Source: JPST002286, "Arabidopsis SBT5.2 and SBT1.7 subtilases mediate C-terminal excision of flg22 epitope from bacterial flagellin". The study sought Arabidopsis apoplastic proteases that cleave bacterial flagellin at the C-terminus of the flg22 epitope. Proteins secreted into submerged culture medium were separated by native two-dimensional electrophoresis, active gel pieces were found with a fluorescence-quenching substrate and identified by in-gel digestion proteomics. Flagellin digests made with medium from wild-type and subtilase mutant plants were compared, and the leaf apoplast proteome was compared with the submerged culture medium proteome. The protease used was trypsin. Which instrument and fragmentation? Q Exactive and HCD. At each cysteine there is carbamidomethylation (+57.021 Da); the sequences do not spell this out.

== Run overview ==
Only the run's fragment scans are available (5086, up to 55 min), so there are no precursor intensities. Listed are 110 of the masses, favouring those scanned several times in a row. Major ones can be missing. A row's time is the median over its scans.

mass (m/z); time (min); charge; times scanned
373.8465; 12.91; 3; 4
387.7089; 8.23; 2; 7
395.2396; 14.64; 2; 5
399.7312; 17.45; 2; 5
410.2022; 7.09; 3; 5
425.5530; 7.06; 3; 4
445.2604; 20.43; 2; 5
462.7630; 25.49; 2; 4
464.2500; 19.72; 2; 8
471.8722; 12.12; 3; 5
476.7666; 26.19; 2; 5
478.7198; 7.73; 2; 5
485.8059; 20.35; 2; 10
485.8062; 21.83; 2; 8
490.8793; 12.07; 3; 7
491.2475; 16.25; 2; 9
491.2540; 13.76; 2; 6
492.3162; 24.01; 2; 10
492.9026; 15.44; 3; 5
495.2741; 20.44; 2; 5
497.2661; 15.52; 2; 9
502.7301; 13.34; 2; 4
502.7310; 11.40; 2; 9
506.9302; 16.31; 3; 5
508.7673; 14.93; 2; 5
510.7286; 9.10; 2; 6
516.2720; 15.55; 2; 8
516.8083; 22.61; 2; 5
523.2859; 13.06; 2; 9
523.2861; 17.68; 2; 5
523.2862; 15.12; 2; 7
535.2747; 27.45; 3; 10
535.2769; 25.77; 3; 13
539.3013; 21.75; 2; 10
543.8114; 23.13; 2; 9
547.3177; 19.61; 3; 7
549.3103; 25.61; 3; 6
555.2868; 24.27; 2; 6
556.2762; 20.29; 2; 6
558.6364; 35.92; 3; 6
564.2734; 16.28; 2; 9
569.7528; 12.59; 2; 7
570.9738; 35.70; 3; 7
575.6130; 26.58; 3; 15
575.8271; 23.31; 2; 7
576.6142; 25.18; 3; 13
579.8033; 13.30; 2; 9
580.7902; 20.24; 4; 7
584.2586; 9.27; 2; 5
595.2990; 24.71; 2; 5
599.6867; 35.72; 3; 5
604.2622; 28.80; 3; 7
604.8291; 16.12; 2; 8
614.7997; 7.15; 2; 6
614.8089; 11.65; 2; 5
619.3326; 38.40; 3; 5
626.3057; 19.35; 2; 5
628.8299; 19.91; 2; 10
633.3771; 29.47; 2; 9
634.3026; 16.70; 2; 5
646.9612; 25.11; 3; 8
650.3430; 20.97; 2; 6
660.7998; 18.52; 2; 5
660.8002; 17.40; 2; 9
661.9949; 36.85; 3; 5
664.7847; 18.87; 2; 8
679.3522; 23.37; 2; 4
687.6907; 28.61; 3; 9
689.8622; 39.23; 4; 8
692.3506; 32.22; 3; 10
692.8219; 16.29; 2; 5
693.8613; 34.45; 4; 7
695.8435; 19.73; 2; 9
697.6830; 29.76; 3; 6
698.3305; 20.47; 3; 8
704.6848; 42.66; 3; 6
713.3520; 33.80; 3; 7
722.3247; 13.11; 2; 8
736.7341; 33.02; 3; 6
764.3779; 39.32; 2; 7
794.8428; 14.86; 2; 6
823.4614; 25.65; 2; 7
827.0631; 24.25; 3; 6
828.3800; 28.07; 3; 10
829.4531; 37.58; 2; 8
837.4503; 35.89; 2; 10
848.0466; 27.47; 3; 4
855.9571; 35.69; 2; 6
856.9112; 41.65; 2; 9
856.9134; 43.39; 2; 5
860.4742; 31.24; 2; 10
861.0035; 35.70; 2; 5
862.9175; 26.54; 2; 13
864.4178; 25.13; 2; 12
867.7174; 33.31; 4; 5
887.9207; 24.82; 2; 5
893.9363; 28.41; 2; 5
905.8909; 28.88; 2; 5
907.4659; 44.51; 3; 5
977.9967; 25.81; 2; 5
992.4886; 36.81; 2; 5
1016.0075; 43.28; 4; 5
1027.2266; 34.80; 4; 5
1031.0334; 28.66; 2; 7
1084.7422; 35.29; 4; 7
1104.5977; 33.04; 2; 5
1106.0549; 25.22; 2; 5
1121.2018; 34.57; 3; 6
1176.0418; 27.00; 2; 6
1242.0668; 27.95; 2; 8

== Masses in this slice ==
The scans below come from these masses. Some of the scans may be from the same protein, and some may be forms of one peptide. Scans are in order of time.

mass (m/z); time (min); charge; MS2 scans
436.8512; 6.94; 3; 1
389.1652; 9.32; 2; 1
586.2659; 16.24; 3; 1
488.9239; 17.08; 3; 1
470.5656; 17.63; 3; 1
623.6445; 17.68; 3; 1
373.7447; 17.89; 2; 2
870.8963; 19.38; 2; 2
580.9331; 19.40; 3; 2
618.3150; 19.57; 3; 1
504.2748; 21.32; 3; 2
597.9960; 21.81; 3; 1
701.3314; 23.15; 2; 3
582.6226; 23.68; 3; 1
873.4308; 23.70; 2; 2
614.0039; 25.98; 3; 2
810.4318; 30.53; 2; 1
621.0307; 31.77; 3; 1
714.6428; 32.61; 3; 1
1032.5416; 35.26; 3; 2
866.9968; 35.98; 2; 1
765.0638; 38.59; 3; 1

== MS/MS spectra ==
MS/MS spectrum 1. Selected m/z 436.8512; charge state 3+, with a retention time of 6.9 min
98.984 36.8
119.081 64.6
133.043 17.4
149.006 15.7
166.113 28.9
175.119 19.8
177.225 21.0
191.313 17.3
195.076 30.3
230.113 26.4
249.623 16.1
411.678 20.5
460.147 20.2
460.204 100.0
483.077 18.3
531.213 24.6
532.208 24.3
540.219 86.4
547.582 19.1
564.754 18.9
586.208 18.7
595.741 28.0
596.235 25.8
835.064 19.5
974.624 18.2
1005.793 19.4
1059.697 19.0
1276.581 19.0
Best match: TQCPSECDRR
ID confidence: 99%
Protein: Gibberellin-regulated protein 4 (GASA4, P46690, Arabidopsis thaliana)
Peak assignments:
mz,ion
133.043,immonium C(cam)
166.113,y2++
175.119,y1
230.113,b2
411.678,y6++
460.204,y7++
531.213,y8-H2O++
540.219,y8++
595.741,y9-NH3++

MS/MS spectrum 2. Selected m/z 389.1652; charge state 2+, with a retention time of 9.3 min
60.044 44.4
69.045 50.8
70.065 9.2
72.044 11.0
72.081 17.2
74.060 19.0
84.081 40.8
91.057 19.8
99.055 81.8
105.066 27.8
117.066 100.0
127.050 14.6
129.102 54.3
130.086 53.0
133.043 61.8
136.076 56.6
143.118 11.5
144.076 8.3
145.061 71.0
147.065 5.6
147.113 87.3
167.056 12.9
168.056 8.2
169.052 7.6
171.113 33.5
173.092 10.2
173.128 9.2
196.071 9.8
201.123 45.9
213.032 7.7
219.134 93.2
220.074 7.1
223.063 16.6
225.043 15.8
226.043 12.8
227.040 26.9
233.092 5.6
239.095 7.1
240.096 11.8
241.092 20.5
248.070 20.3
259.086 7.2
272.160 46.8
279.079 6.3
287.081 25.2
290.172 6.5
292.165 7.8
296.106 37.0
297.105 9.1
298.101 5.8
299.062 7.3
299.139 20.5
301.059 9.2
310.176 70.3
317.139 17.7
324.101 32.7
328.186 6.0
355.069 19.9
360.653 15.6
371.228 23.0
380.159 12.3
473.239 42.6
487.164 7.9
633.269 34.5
Best match: GSNPCDK
ID confidence: 30%
Protein: Probable inactive leucine-rich repeat receptor-like protein kinase At5g20690 (LOC104212329, A0A1U7V4F1, Nicotiana sylvestris), if the peptide is right
Peak assignments:
mz,ion
60.044,immonium S
70.065,immonium P
84.081,immonium K-NH3
117.066,a2
127.050,b2-H2O
129.102,y1-H2O
130.086,y1-NH3
133.043,immonium C(cam)
145.061,b2
147.113,y1
241.092,b3-H2O
317.139,y5++
360.653,y6++
380.159,precursor-H2O++
487.164,int. NPCD
633.269,y5

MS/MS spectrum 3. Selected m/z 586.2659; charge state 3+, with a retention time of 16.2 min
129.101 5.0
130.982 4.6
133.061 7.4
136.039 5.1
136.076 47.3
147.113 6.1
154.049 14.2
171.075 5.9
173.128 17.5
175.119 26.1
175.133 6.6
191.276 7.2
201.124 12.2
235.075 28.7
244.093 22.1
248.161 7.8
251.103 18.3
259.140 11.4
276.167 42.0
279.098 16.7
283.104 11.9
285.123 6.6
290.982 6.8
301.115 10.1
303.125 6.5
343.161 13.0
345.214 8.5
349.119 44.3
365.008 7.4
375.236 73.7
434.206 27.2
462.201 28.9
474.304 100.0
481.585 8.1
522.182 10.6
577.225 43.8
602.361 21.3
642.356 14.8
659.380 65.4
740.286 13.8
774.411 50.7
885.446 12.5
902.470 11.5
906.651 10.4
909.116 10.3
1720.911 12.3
Best match: SM(ox)NIDYDQDGQVVTR
ID confidence: 99%
Protein: Jacalin-related lectin 8 (JAL8, F4IB94, Arabidopsis thaliana)
Peak assignments:
mz,ion
136.076,immonium Y
171.075,b2-CH4SO
173.128,int. VT-CO
175.119,y1
201.124,int. VT
235.075,b2
244.093,int. DQ
251.103,int. DY-CO
259.140,y2-NH3
276.167,y2
279.098,int. DY
301.115,int. QDG
343.161,int. NID
349.119,b3
375.236,y3
434.206,a4
462.201,b4
474.304,y4
522.182,int. DYDQ
577.225,b5
602.361,y5
642.356,y6-NH3
659.380,y6
740.286,b6
774.411,y7
885.446,y8-NH3
902.470,y8

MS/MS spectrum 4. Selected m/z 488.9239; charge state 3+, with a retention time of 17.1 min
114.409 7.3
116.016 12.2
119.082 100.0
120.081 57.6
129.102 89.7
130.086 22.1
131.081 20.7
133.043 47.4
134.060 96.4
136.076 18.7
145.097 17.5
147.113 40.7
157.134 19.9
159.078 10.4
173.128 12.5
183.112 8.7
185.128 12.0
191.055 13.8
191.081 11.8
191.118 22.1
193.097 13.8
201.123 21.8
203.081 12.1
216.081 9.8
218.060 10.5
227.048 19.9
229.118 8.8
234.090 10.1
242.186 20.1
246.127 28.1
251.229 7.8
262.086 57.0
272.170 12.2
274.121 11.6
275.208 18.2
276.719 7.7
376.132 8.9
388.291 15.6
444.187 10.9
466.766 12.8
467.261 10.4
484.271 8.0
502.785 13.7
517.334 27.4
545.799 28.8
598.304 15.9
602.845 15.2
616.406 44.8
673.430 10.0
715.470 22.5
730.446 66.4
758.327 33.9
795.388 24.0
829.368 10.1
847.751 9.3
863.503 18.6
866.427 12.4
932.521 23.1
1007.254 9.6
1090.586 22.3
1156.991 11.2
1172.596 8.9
Best match: TCISAGCVVELKK
ID confidence: 99%
Protein: Receptor serine/threonine kinase-like protein (T9A21.100, O49728, Arabidopsis thaliana)
Peak assignments:
mz,ion
129.102,y1-H2O
130.086,y1-NH3
133.043,immonium C(cam)
147.113,y1
234.090,a2
262.086,b2
275.208,y2
388.291,y3
444.187,b4-H2O
466.766,y8++
517.334,y4
545.799,y10++
616.406,y5
715.470,y6
932.521,y8
1090.586,y10

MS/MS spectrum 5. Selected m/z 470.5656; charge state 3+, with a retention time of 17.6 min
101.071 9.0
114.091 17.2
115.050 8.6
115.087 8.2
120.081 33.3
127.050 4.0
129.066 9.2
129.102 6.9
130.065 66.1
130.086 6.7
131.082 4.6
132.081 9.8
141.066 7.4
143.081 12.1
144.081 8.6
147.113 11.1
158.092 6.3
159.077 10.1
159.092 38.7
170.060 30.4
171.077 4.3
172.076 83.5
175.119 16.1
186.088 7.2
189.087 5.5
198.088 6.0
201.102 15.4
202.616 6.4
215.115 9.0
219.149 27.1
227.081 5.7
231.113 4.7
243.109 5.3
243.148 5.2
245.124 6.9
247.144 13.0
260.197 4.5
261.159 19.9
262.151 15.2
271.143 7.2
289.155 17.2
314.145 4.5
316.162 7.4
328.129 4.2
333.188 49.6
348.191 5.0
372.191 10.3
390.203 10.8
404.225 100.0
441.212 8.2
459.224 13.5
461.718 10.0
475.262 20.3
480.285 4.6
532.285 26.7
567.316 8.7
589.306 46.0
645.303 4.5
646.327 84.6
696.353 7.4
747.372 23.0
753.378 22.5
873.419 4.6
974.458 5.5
Best match: FLDRNKMEDNK
ID confidence: 95%
Protein: Acetylserotonin O-methyltransferase (ASMT, Q9T003, Arabidopsis thaliana)
Peak assignments:
mz,ion
120.081,immonium F
129.102,y1-H2O
130.086,y1-NH3
131.082,y2++
147.113,y1
243.148,b2-H2O
261.159,b2
348.191,a3
532.285,b4
646.327,b5

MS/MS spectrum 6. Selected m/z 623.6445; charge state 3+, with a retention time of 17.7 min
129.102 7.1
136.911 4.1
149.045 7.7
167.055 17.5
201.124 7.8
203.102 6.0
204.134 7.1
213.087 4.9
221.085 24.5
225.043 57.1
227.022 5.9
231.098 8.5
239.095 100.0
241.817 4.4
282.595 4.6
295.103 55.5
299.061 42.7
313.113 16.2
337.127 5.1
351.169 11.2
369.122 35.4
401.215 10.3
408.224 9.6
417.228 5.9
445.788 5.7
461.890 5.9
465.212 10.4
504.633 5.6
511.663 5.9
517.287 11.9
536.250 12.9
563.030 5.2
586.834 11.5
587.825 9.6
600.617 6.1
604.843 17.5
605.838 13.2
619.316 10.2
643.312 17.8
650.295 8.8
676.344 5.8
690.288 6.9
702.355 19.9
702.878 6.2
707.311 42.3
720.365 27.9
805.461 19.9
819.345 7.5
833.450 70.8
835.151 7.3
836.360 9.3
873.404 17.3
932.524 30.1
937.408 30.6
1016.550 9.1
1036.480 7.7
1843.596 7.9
Best match: FRDTVTLVTEGNANM(ox)GK
ID confidence: 99%
Protein: Receptor-like kinase TMK3 (TMK3, Q9SIT1, Arabidopsis thaliana)
Peak assignments:
mz,ion
129.102,y1-H2O
204.134,y2
351.169,y3
401.215,y4-CH4SO
408.224,b7-H2O++
417.228,b7++
465.212,y4
517.287,b9++
536.250,y5
619.316,b5
643.312,y7-CH4SO
650.295,y6
690.288,y7-NH3
702.355,b6-H2O
707.311,y7
720.365,b6
805.461,a7
833.450,b7
836.360,y8
873.404,y9-CH4SO
932.524,b8
937.408,y9
1016.550,b9-NH3
1036.480,y10

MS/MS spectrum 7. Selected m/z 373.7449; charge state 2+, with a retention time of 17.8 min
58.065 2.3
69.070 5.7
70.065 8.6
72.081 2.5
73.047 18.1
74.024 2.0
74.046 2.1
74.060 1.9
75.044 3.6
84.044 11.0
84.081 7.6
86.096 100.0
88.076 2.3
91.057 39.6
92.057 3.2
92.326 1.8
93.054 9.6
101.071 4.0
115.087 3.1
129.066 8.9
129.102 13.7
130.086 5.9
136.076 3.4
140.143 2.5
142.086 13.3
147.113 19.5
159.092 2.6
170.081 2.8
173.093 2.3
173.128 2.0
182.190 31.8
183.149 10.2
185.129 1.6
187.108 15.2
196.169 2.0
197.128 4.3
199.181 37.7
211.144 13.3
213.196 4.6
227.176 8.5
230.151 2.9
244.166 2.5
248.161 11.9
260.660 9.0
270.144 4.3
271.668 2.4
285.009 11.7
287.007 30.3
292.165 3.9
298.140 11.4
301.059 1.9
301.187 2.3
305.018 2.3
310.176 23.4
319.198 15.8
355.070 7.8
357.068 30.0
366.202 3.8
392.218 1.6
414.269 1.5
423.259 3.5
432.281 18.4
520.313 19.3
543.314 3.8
Best match: unknown

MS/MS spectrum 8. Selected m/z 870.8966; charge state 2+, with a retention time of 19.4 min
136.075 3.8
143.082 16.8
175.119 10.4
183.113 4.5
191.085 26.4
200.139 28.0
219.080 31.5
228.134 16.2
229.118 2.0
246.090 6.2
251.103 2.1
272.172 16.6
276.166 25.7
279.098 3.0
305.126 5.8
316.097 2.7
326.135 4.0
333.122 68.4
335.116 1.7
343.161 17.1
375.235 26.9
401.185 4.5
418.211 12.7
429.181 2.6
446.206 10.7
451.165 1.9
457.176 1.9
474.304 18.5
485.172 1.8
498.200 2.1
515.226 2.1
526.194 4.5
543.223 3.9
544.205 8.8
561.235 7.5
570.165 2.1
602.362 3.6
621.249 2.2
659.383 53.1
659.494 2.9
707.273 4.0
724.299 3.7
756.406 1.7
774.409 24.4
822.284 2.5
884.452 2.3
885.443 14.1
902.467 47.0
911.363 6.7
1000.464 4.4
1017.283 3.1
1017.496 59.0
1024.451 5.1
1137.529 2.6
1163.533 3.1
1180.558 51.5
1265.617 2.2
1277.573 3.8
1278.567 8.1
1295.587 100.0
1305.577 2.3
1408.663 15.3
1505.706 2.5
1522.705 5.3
Against scan 3, the neutral mass is about 16.00 Da lighter. Shared peaks include that scan's y1, y2, y3, y4, y5, y6, y7 and y8. Moved by the same mass: that scan's b2 to 219.080, b3 to 333.122, b4 to 446.206, b5 to 561.235, b6 to 724.299.
Best match: SMNIDYDQDGQVVTR
ID confidence: 99%
Protein: Jacalin-related lectin 8 (JAL8, F4IB94, Arabidopsis thaliana)
Peak assignments:
mz,ion
136.075,immonium Y
175.119,y1
191.085,a2
200.139,int. NI-CO
219.080,b2
228.134,int. NI
229.118,int. ID
246.090,int. MN
251.103,int. DY-CO
276.166,y2
279.098,int. DY
305.126,a3
316.097,b3-NH3
333.122,b3
343.161,int. NID
375.235,y3
418.211,a4
429.181,b4-NH3
446.206,b4
474.304,y4
543.223,b5-H2O
544.205,b5-NH3
561.235,b5
602.362,y5
659.383,y6
707.273,b6-NH3
724.299,b6
756.406,y7-H2O
774.409,y7
884.452,y8-H2O
885.443,y8-NH3
902.467,y8
1000.464,y9-NH3
1017.496,y9
1163.533,y10-NH3
1180.558,y10
1277.573,y11-H2O
1278.567,y11-NH3
1295.587,y11
1408.663,y12
1522.705,y13

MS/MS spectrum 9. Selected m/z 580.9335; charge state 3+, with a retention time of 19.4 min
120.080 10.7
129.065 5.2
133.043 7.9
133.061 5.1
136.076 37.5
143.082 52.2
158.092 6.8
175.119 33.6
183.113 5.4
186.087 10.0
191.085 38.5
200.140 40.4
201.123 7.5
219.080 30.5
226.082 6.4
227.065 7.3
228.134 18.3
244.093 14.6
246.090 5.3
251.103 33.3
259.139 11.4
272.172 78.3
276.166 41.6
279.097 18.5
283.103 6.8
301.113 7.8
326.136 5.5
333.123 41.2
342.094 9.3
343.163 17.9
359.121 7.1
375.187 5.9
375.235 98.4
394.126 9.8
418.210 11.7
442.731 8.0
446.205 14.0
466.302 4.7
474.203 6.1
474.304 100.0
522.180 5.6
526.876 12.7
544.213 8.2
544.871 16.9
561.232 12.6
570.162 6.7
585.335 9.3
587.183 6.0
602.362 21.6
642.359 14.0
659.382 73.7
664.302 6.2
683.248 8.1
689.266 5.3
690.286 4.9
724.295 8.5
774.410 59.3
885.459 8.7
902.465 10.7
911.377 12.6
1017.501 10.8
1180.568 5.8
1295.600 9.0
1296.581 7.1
The same neutral mass as scan 8, in a different charge state and at about the same time. The peaks in common include scan 8's y4, y5, y6, y7, y8, y9, y10 and y11.
Best match: SMNIDYDQDGQVVTR
ID confidence: 99%
Protein: Jacalin-related lectin 8 (JAL8, F4IB94, Arabidopsis thaliana)
Peak assignments:
mz,ion
136.076,immonium Y
158.092,y1-NH3
175.119,y1
183.113,int. VT-H2O
186.087,int. GQ
191.085,a2
200.140,int. NI-CO
201.123,int. VT
219.080,b2
228.134,int. NI
244.093,int. DQ
246.090,int. MN
251.103,int. DY-CO
259.139,y2-NH3
276.166,y2
279.097,int. DY
301.113,int. QDG
333.123,b3
343.163,int. NID
359.121,int. DQD
375.235,y3
394.126,int. DYD
418.210,a4
442.731,y8-H2O++
446.205,b4
474.203,int. MNID
474.304,y4
522.180,int. DYDQ
544.213,b5-NH3
561.232,b5
585.335,y5-NH3
602.362,y5
642.359,y6-NH3
659.382,y6
724.295,b6
774.410,y7
902.465,y8
1017.501,y9
1180.568,y10
1295.600,y11

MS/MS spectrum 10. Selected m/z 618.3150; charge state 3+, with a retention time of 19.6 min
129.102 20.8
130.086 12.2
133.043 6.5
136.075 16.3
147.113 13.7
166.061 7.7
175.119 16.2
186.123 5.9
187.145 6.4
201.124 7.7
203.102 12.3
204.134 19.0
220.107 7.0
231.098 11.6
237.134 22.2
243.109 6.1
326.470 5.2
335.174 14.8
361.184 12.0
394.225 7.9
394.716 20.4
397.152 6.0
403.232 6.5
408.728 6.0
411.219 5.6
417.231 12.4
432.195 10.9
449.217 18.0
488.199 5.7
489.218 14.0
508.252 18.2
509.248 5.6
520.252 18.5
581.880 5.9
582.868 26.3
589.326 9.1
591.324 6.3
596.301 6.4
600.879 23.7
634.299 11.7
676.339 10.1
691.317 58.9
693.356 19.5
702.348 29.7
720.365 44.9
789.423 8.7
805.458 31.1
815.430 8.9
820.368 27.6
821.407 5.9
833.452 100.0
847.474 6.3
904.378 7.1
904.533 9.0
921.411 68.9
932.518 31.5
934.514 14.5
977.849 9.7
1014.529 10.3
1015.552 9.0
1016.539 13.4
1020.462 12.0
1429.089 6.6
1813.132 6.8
Compared with scan 6, the neutral mass is about 15.99 Da lighter. The peaks in common include that scan's b6, b7, b7++, b8 and y2. Shifted by that mass: that scan's y3 to 335.174, y4 to 449.217, y6 to 634.299, y7 to 691.317, y8 to 820.368.
Best match: FRDTVTLVTEGNANMGK
ID confidence: 99%
Protein: Receptor-like kinase TMK3 (TMK3, Q9SIT1, Arabidopsis thaliana)
Peak assignments:
mz,ion
129.102,y1-H2O
130.086,y1-NH3
147.113,y1
186.123,y2-H2O
201.124,int. TV
203.102,int. TE-CO
204.134,y2
231.098,int. TE
243.109,int. GNA
335.174,y3
417.231,b7++
432.195,y4-NH3
449.217,y4
520.252,b4
634.299,y6
691.317,y7
702.348,b6-H2O
720.365,b6
805.458,a7
815.430,b7-H2O
820.368,y8
833.452,b7
904.378,y9-NH3
921.411,y9
932.518,b8
1015.552,b9-H2O
1016.539,b9-NH3

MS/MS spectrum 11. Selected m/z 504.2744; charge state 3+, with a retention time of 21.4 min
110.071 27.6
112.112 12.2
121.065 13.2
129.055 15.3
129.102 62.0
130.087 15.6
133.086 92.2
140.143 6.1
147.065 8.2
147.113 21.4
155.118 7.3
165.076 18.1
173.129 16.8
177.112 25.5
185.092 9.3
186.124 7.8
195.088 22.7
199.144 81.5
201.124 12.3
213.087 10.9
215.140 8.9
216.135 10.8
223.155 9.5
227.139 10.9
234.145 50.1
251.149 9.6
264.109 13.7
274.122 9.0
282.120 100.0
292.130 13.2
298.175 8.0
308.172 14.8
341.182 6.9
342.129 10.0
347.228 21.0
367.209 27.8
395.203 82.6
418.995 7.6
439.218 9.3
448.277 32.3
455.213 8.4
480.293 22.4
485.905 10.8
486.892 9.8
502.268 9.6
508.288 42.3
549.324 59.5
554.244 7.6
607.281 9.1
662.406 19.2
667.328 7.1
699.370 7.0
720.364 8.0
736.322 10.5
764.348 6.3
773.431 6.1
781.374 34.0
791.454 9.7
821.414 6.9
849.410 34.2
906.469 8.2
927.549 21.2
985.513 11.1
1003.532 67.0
Best match: LSGHIPDELTTLSK
ID confidence: 99%
Protein: Receptor-like kinase TMK3 (TMK3, Q9SIT1, Arabidopsis thaliana)
Peak assignments:
mz,ion
110.071,immonium H
129.102,y1-H2O
130.087,y1-NH3
147.113,y1
173.129,a2
185.092,int. PD-CO
195.088,int. GH
201.124,b2
213.087,int. PD
215.140,int. LT
216.135,y2-H2O
223.155,int. HI-CO
234.145,y2
251.149,int. HI
264.109,int. SGH-H2O
282.120,int. SGH
308.172,int. GHI
342.129,int. PDE
347.228,y3
367.209,a4
395.203,b4
448.277,y4
455.213,int. IPDE
480.293,a5
502.268,y9++
508.288,b5
549.324,y5
662.406,y6
699.370,y13++
720.364,b7
791.454,y7
821.414,a8
849.410,b8
985.513,y9-H2O
1003.532,y9

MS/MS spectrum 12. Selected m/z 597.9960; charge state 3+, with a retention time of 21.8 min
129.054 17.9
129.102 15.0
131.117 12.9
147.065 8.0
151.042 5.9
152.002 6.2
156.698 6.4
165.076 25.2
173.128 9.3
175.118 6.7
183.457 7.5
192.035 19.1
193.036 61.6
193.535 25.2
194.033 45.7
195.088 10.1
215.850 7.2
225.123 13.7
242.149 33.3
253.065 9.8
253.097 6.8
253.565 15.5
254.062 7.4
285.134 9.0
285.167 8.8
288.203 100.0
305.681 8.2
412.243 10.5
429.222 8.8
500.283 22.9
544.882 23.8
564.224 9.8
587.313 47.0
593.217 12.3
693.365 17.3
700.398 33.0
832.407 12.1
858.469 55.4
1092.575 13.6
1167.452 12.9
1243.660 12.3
Best match: IQIGHSGLQGTLSPDLR
ID confidence: 99%
Protein: Receptor protein kinase TMK1 (TMK1, P43298, Arabidopsis thaliana)
Peak assignments:
mz,ion
175.118,y1
195.088,int. GH
225.123,b2-NH3
242.149,b2
288.203,y2
500.283,y4
587.313,y5
693.365,b7
700.398,y6
858.469,y8
1092.575,b11
1243.660,y12

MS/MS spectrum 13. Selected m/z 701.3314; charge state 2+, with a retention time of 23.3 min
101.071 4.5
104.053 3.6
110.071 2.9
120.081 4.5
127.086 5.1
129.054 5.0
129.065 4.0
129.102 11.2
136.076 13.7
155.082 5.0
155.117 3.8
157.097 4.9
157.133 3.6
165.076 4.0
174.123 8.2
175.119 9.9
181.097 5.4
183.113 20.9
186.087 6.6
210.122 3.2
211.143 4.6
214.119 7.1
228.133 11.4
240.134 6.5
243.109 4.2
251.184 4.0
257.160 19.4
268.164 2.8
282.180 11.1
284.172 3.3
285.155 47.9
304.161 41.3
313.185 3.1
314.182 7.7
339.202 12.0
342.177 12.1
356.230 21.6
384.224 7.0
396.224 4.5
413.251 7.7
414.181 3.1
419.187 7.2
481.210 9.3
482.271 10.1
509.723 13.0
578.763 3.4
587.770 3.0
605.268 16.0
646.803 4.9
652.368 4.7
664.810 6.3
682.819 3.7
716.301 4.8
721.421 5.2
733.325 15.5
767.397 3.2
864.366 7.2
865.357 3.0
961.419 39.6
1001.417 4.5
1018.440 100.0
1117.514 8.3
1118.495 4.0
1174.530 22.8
Best match: GAVGVGPMQWDER
ID confidence: 99%
Protein: Pathogenesis-related protein 1 (At2g14610, P33154, Arabidopsis thaliana)
Peak assignments:
mz,ion
101.071,a2
104.053,immonium M
127.086,int. GP-CO
129.065,b2
129.102,int. VG-CO
155.082,int. GP
157.097,int. VG
175.119,y1
210.122,b3-H2O
214.119,int. GVG
228.133,b3
257.160,a4
285.155,b4
304.161,y2
313.185,int. VGVG
356.230,a5
384.224,b5
414.181,int. GPMQ
419.187,y3
481.210,y7++
509.723,y8++
578.763,y10-H2O++
587.770,y10++
605.268,y4
716.301,y5-NH3
733.325,y5
864.366,y6
961.419,y7
1001.417,y8-NH3
1018.440,y8
1117.514,y9
1174.530,y10

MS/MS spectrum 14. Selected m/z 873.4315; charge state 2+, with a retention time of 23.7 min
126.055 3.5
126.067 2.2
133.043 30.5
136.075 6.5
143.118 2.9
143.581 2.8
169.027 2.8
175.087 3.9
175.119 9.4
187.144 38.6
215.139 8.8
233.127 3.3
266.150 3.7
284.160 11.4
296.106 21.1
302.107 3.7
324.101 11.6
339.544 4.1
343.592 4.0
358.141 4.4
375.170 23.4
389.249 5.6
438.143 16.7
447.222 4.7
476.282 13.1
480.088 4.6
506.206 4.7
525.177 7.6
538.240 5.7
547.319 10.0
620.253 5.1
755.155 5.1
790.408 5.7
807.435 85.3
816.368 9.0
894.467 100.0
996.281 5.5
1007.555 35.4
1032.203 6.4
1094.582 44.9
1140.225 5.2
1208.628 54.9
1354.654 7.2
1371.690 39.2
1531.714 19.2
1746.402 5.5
Best match: TICYNSLSPYASTIR
ID confidence: 99%
Protein: Pectinesterase inhibitor 10 (PMEI10, Q9SI74, Arabidopsis thaliana)
Peak assignments:
mz,ion
133.043,immonium C(cam)
136.075,immonium Y
175.119,y1
187.144,a2
215.139,b2
296.106,int. CY-CO
324.101,int. CY
375.170,b3
389.249,y3
438.143,int. CYN
476.282,y4
525.177,int. CYNS
547.319,y5
790.408,y7-NH3
807.435,y7
894.467,y8
1007.555,y9
1094.582,y10
1208.628,y11
1354.654,y12-NH3
1371.690,y12
1531.714,y13

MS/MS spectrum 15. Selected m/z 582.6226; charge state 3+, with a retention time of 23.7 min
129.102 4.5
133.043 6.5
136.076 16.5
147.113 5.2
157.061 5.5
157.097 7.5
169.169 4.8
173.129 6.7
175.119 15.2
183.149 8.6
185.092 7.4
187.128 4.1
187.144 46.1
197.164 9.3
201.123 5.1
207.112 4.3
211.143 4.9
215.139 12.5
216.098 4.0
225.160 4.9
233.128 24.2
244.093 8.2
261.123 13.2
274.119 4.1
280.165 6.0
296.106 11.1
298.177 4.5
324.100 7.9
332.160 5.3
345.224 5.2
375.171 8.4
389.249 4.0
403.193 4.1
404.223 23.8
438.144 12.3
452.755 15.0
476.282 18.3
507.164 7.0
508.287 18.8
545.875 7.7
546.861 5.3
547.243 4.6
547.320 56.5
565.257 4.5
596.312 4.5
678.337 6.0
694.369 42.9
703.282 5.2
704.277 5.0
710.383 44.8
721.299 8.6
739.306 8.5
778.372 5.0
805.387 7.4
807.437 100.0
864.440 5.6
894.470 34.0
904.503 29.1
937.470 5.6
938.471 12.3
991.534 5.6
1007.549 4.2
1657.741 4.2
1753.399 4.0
The same neutral mass as scan 14, in a different charge state and at about the same time. The peaks in common include that scan's b3, y1, y3, y4, y5, y7, y8 and y9.
Best match: TICYNSLSPYASTIR
ID confidence: 99%
Protein: Pectinesterase inhibitor 10 (PMEI10, Q9SI74, Arabidopsis thaliana)
Peak assignments:
mz,ion
133.043,immonium C(cam)
136.076,immonium Y
157.097,int. SP-CO
173.129,int. SL-CO
175.119,y1
185.092,int. SP
187.144,a2
201.123,int. SL
215.139,b2
233.128,int. PY-CO
261.123,int. PY
280.165,int. LSP-H2O
296.106,int. CY-CO
298.177,int. LSP
324.100,int. CY
332.160,int. PYA
375.171,b3
389.249,y3
404.223,y7++
438.144,int. CYN
476.282,y4
547.320,y5
710.383,y6
721.299,b6-H2O
739.306,b6
807.437,y7
894.470,y8
1007.549,y9

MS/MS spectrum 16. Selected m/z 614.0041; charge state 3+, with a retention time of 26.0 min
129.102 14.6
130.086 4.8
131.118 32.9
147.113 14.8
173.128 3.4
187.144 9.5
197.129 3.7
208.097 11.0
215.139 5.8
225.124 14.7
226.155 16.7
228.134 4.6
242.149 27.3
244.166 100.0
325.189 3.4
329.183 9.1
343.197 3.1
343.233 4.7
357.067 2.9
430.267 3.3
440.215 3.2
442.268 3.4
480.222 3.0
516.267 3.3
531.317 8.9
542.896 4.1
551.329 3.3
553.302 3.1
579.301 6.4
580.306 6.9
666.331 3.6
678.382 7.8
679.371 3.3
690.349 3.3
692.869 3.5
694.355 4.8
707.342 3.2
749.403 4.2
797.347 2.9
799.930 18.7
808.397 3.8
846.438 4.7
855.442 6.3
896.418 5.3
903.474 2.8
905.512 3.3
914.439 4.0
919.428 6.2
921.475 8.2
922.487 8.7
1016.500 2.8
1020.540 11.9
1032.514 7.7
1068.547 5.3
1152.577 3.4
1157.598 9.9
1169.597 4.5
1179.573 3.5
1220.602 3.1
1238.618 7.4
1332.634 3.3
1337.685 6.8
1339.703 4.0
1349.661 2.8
Best match: LQTLNLHDNLFTSVPK
ID confidence: 99%
Protein: Receptor-like kinase TMK3 (TMK3, Q9SIT1, Arabidopsis thaliana)
Peak assignments:
mz,ion
129.102,y1-H2O
130.086,y1-NH3
147.113,y1
187.144,int. TL-CO
197.129,int. VP
215.139,int. TL
225.124,b2-NH3
226.155,y2-H2O
228.134,int. LN
242.149,b2
244.166,y2
325.189,b3-H2O
329.183,int. TLN
343.197,b3
343.233,y3
430.267,y4
442.268,int. TLNL
480.222,int. NLHD
516.267,b9-H2O++
531.317,y5
553.302,b5-NH3
579.301,y10++
678.382,y6
692.869,y12++
749.403,y13++
799.930,y14++
855.442,y15-NH3++
905.512,y8
1020.540,y9
1032.514,b9-NH3
1157.598,y10

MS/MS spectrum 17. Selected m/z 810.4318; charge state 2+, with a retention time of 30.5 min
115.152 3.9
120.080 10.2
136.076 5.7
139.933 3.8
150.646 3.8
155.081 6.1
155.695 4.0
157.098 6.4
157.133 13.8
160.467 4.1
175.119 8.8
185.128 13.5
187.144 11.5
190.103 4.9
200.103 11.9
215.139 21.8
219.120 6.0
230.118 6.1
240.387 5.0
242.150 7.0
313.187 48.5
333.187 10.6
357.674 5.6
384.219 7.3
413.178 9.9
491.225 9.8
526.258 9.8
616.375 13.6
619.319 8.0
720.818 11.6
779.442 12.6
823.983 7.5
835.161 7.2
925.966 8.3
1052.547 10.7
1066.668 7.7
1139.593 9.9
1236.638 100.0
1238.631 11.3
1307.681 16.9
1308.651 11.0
Best match: ALQAPSSWYGLISAR
ID confidence: 99%
Protein: Receptor serine/threonine kinase-like protein (T9A21.100, O49728, Arabidopsis thaliana)
Peak assignments:
mz,ion
136.076,immonium Y
157.133,a2
175.119,y1
185.128,b2
200.103,int. QA
242.150,int. LQ
313.187,b3
333.187,y3
384.219,b4
616.375,y6
779.442,y7
1052.547,y9
1139.593,y10
1236.638,y11
1307.681,y12

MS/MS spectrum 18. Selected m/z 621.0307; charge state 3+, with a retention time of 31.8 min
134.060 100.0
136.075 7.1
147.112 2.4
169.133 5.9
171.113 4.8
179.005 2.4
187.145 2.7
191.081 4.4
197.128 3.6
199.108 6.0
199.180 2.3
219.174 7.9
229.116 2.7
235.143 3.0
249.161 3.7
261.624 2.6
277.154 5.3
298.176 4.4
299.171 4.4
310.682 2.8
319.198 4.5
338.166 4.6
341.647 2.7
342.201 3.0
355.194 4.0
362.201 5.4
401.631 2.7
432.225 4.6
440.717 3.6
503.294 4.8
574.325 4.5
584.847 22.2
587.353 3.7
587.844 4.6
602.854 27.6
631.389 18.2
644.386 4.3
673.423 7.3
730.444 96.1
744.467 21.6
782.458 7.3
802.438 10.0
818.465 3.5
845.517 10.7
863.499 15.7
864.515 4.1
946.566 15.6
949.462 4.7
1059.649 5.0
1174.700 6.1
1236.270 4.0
Best match: TPVYLLDITTLSQLRK
ID confidence: 99%
Protein: Protein trichome birefringence-like 37 (TBL37, O22960, Arabidopsis thaliana)
Peak assignments:
mz,ion
136.075,immonium Y
147.112,y1
171.113,a2
199.108,b2
298.176,b3
342.201,int. LLD
574.325,b5
587.353,y15+++
587.844,y10++
631.389,y5
644.386,y11++
744.467,y6
782.458,y13++
802.438,b7
845.517,y7
946.566,y8
1059.649,y9

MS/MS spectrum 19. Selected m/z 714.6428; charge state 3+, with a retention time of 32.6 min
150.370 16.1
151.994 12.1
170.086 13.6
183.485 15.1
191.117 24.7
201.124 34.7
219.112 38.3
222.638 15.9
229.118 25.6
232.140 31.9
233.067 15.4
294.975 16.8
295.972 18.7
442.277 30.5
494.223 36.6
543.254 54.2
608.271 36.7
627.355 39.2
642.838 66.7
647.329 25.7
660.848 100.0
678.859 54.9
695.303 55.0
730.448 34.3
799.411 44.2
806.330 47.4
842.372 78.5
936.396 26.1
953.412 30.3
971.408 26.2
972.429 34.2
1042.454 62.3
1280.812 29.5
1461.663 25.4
Best match: FAGGSEQEFFAEFSNSMEK
ID confidence: 99%
Protein: Peroxidase 39 (PER39, Q9SUT2, Arabidopsis thaliana)
Peak assignments:
mz,ion
191.117,a2
219.112,b2
494.223,y4
608.271,y5
695.303,y6
806.330,b8
842.372,y7
953.412,b9
971.408,y8
1042.454,y9

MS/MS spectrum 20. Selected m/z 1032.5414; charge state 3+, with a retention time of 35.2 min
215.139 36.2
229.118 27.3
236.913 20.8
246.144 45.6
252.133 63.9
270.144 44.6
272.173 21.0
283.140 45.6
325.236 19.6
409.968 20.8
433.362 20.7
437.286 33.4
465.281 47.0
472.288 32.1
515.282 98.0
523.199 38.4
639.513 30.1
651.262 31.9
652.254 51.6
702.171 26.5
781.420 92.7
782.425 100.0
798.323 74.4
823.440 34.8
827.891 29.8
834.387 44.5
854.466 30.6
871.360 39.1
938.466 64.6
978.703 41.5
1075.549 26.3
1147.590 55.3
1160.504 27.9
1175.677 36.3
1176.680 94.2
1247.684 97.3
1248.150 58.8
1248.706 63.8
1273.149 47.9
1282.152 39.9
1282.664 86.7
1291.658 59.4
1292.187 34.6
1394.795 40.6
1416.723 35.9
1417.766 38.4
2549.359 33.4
Best match: no peptide assigned

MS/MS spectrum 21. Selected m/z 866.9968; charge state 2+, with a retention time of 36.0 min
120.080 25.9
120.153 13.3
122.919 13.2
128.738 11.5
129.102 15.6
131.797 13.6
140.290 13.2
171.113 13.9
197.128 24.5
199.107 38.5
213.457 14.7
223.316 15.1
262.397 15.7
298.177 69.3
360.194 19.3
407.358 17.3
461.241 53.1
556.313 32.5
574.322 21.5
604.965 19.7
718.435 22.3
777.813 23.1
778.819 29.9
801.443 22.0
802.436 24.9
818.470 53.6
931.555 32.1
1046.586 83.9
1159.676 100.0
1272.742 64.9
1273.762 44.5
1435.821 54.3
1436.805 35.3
Relative to scan 18, the neutral mass is about 128.09 Da lighter. Shared peaks include that scan's b2, b3, b5 and b7. Moved by the same mass: that scan's y8 to 818.470 (y7 here), y9 to 931.555 (y8 here).
Best match: TPVYLLDITTLSQLR
ID confidence: 99%
Protein: Protein trichome birefringence-like 37 (TBL37, O22960, Arabidopsis thaliana)
Peak assignments:
mz,ion
171.113,a2
197.128,int. PV
199.107,b2
298.177,b3
360.194,int. PVY
461.241,b4
556.313,b5-H2O
574.322,b5
801.443,y7-NH3
802.436,b7
818.470,y7
931.555,y8
1046.586,y9
1159.676,y10
1272.742,y11
1435.821,y12

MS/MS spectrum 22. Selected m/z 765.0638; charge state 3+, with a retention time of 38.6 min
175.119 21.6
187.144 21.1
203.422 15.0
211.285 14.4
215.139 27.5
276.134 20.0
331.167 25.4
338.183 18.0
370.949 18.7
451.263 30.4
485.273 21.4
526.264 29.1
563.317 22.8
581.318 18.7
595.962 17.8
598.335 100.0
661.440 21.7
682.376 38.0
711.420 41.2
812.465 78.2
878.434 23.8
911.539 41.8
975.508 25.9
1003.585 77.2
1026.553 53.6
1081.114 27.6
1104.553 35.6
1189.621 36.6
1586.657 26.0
Best match: TPLSSLTFQEYDVTLFLYR
ID confidence: 98%
Protein: Protein trichome birefringence-like 37 (TBL37, O22960, Arabidopsis thaliana)
Peak assignments:
mz,ion
175.119,y1
187.144,int. LT-CO
215.139,int. LT
276.134,int. FQ
338.183,y2
451.263,y3
598.335,y4
682.376,b7-H2O
711.420,y5
812.465,y6
911.539,y7
975.508,b9
1026.553,y8
1104.553,b10
1189.621,y9

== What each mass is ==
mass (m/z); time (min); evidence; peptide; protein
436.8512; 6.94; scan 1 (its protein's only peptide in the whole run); TQCPSECDRR; GASA4 (rests on one peptide)
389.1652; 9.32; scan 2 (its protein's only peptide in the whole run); GSNPCDK (only a guess); Probable inactive leucine-rich repeat receptor-like protein kinase At5g20690 (A0A1U7V4F1), if the peptide is right (rests on one peptide)
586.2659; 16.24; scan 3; SM(ox)NIDYDQDGQVVTR; JAL8
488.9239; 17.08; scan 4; TCISAGCVVELKK; T9A21.100
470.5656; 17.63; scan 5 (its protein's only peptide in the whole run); FLDRNKMEDNK; ASMT (rests on one peptide)
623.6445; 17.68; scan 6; FRDTVTLVTEGNANM(ox)GK; TMK3
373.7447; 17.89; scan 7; not assigned; -
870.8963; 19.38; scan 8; SMNIDYDQDGQVVTR; JAL8
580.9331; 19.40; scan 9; SMNIDYDQDGQVVTR; JAL8
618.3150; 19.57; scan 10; FRDTVTLVTEGNANMGK; TMK3
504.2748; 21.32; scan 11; LSGHIPDELTTLSK; TMK3
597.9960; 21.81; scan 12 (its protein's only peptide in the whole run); IQIGHSGLQGTLSPDLR; TMK1 (rests on one peptide)
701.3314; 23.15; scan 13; GAVGVGPMQWDER; At2g14610
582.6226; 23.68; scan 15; TICYNSLSPYASTIR; PMEI10
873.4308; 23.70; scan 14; TICYNSLSPYASTIR; PMEI10
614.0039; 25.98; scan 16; LQTLNLHDNLFTSVPK; TMK3
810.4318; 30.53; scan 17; ALQAPSSWYGLISAR; T9A21.100
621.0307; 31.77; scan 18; TPVYLLDITTLSQLRK; TBL37
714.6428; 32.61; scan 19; FAGGSEQEFFAEFSNSMEK; PER39
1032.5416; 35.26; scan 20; not assigned; -
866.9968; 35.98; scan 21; TPVYLLDITTLSQLR; TBL37
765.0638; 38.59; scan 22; TPLSSLTFQEYDVTLFLYR; TBL37

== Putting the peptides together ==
- Scans 4 and 17: 2 peptides of Receptor serine/threonine kinase-like protein (T9A21.100, O49728, Arabidopsis thaliana). These scans cover residues 49-63 and 129-141 of its 687 residues.
- Scans 6, 10, 11 and 16: 3 peptides of Receptor-like kinase TMK3 (TMK3, Q9SIT1, Arabidopsis thaliana). These scans cover residues 114-129, 400-413 and 431-447 of its 943 residues.
- Scans 18, 21 and 22: 3 peptides of Protein trichome birefringence-like 37 (TBL37, O22960, Arabidopsis thaliana). These scans cover residues 168-186 and 333-348 of its 385 residues.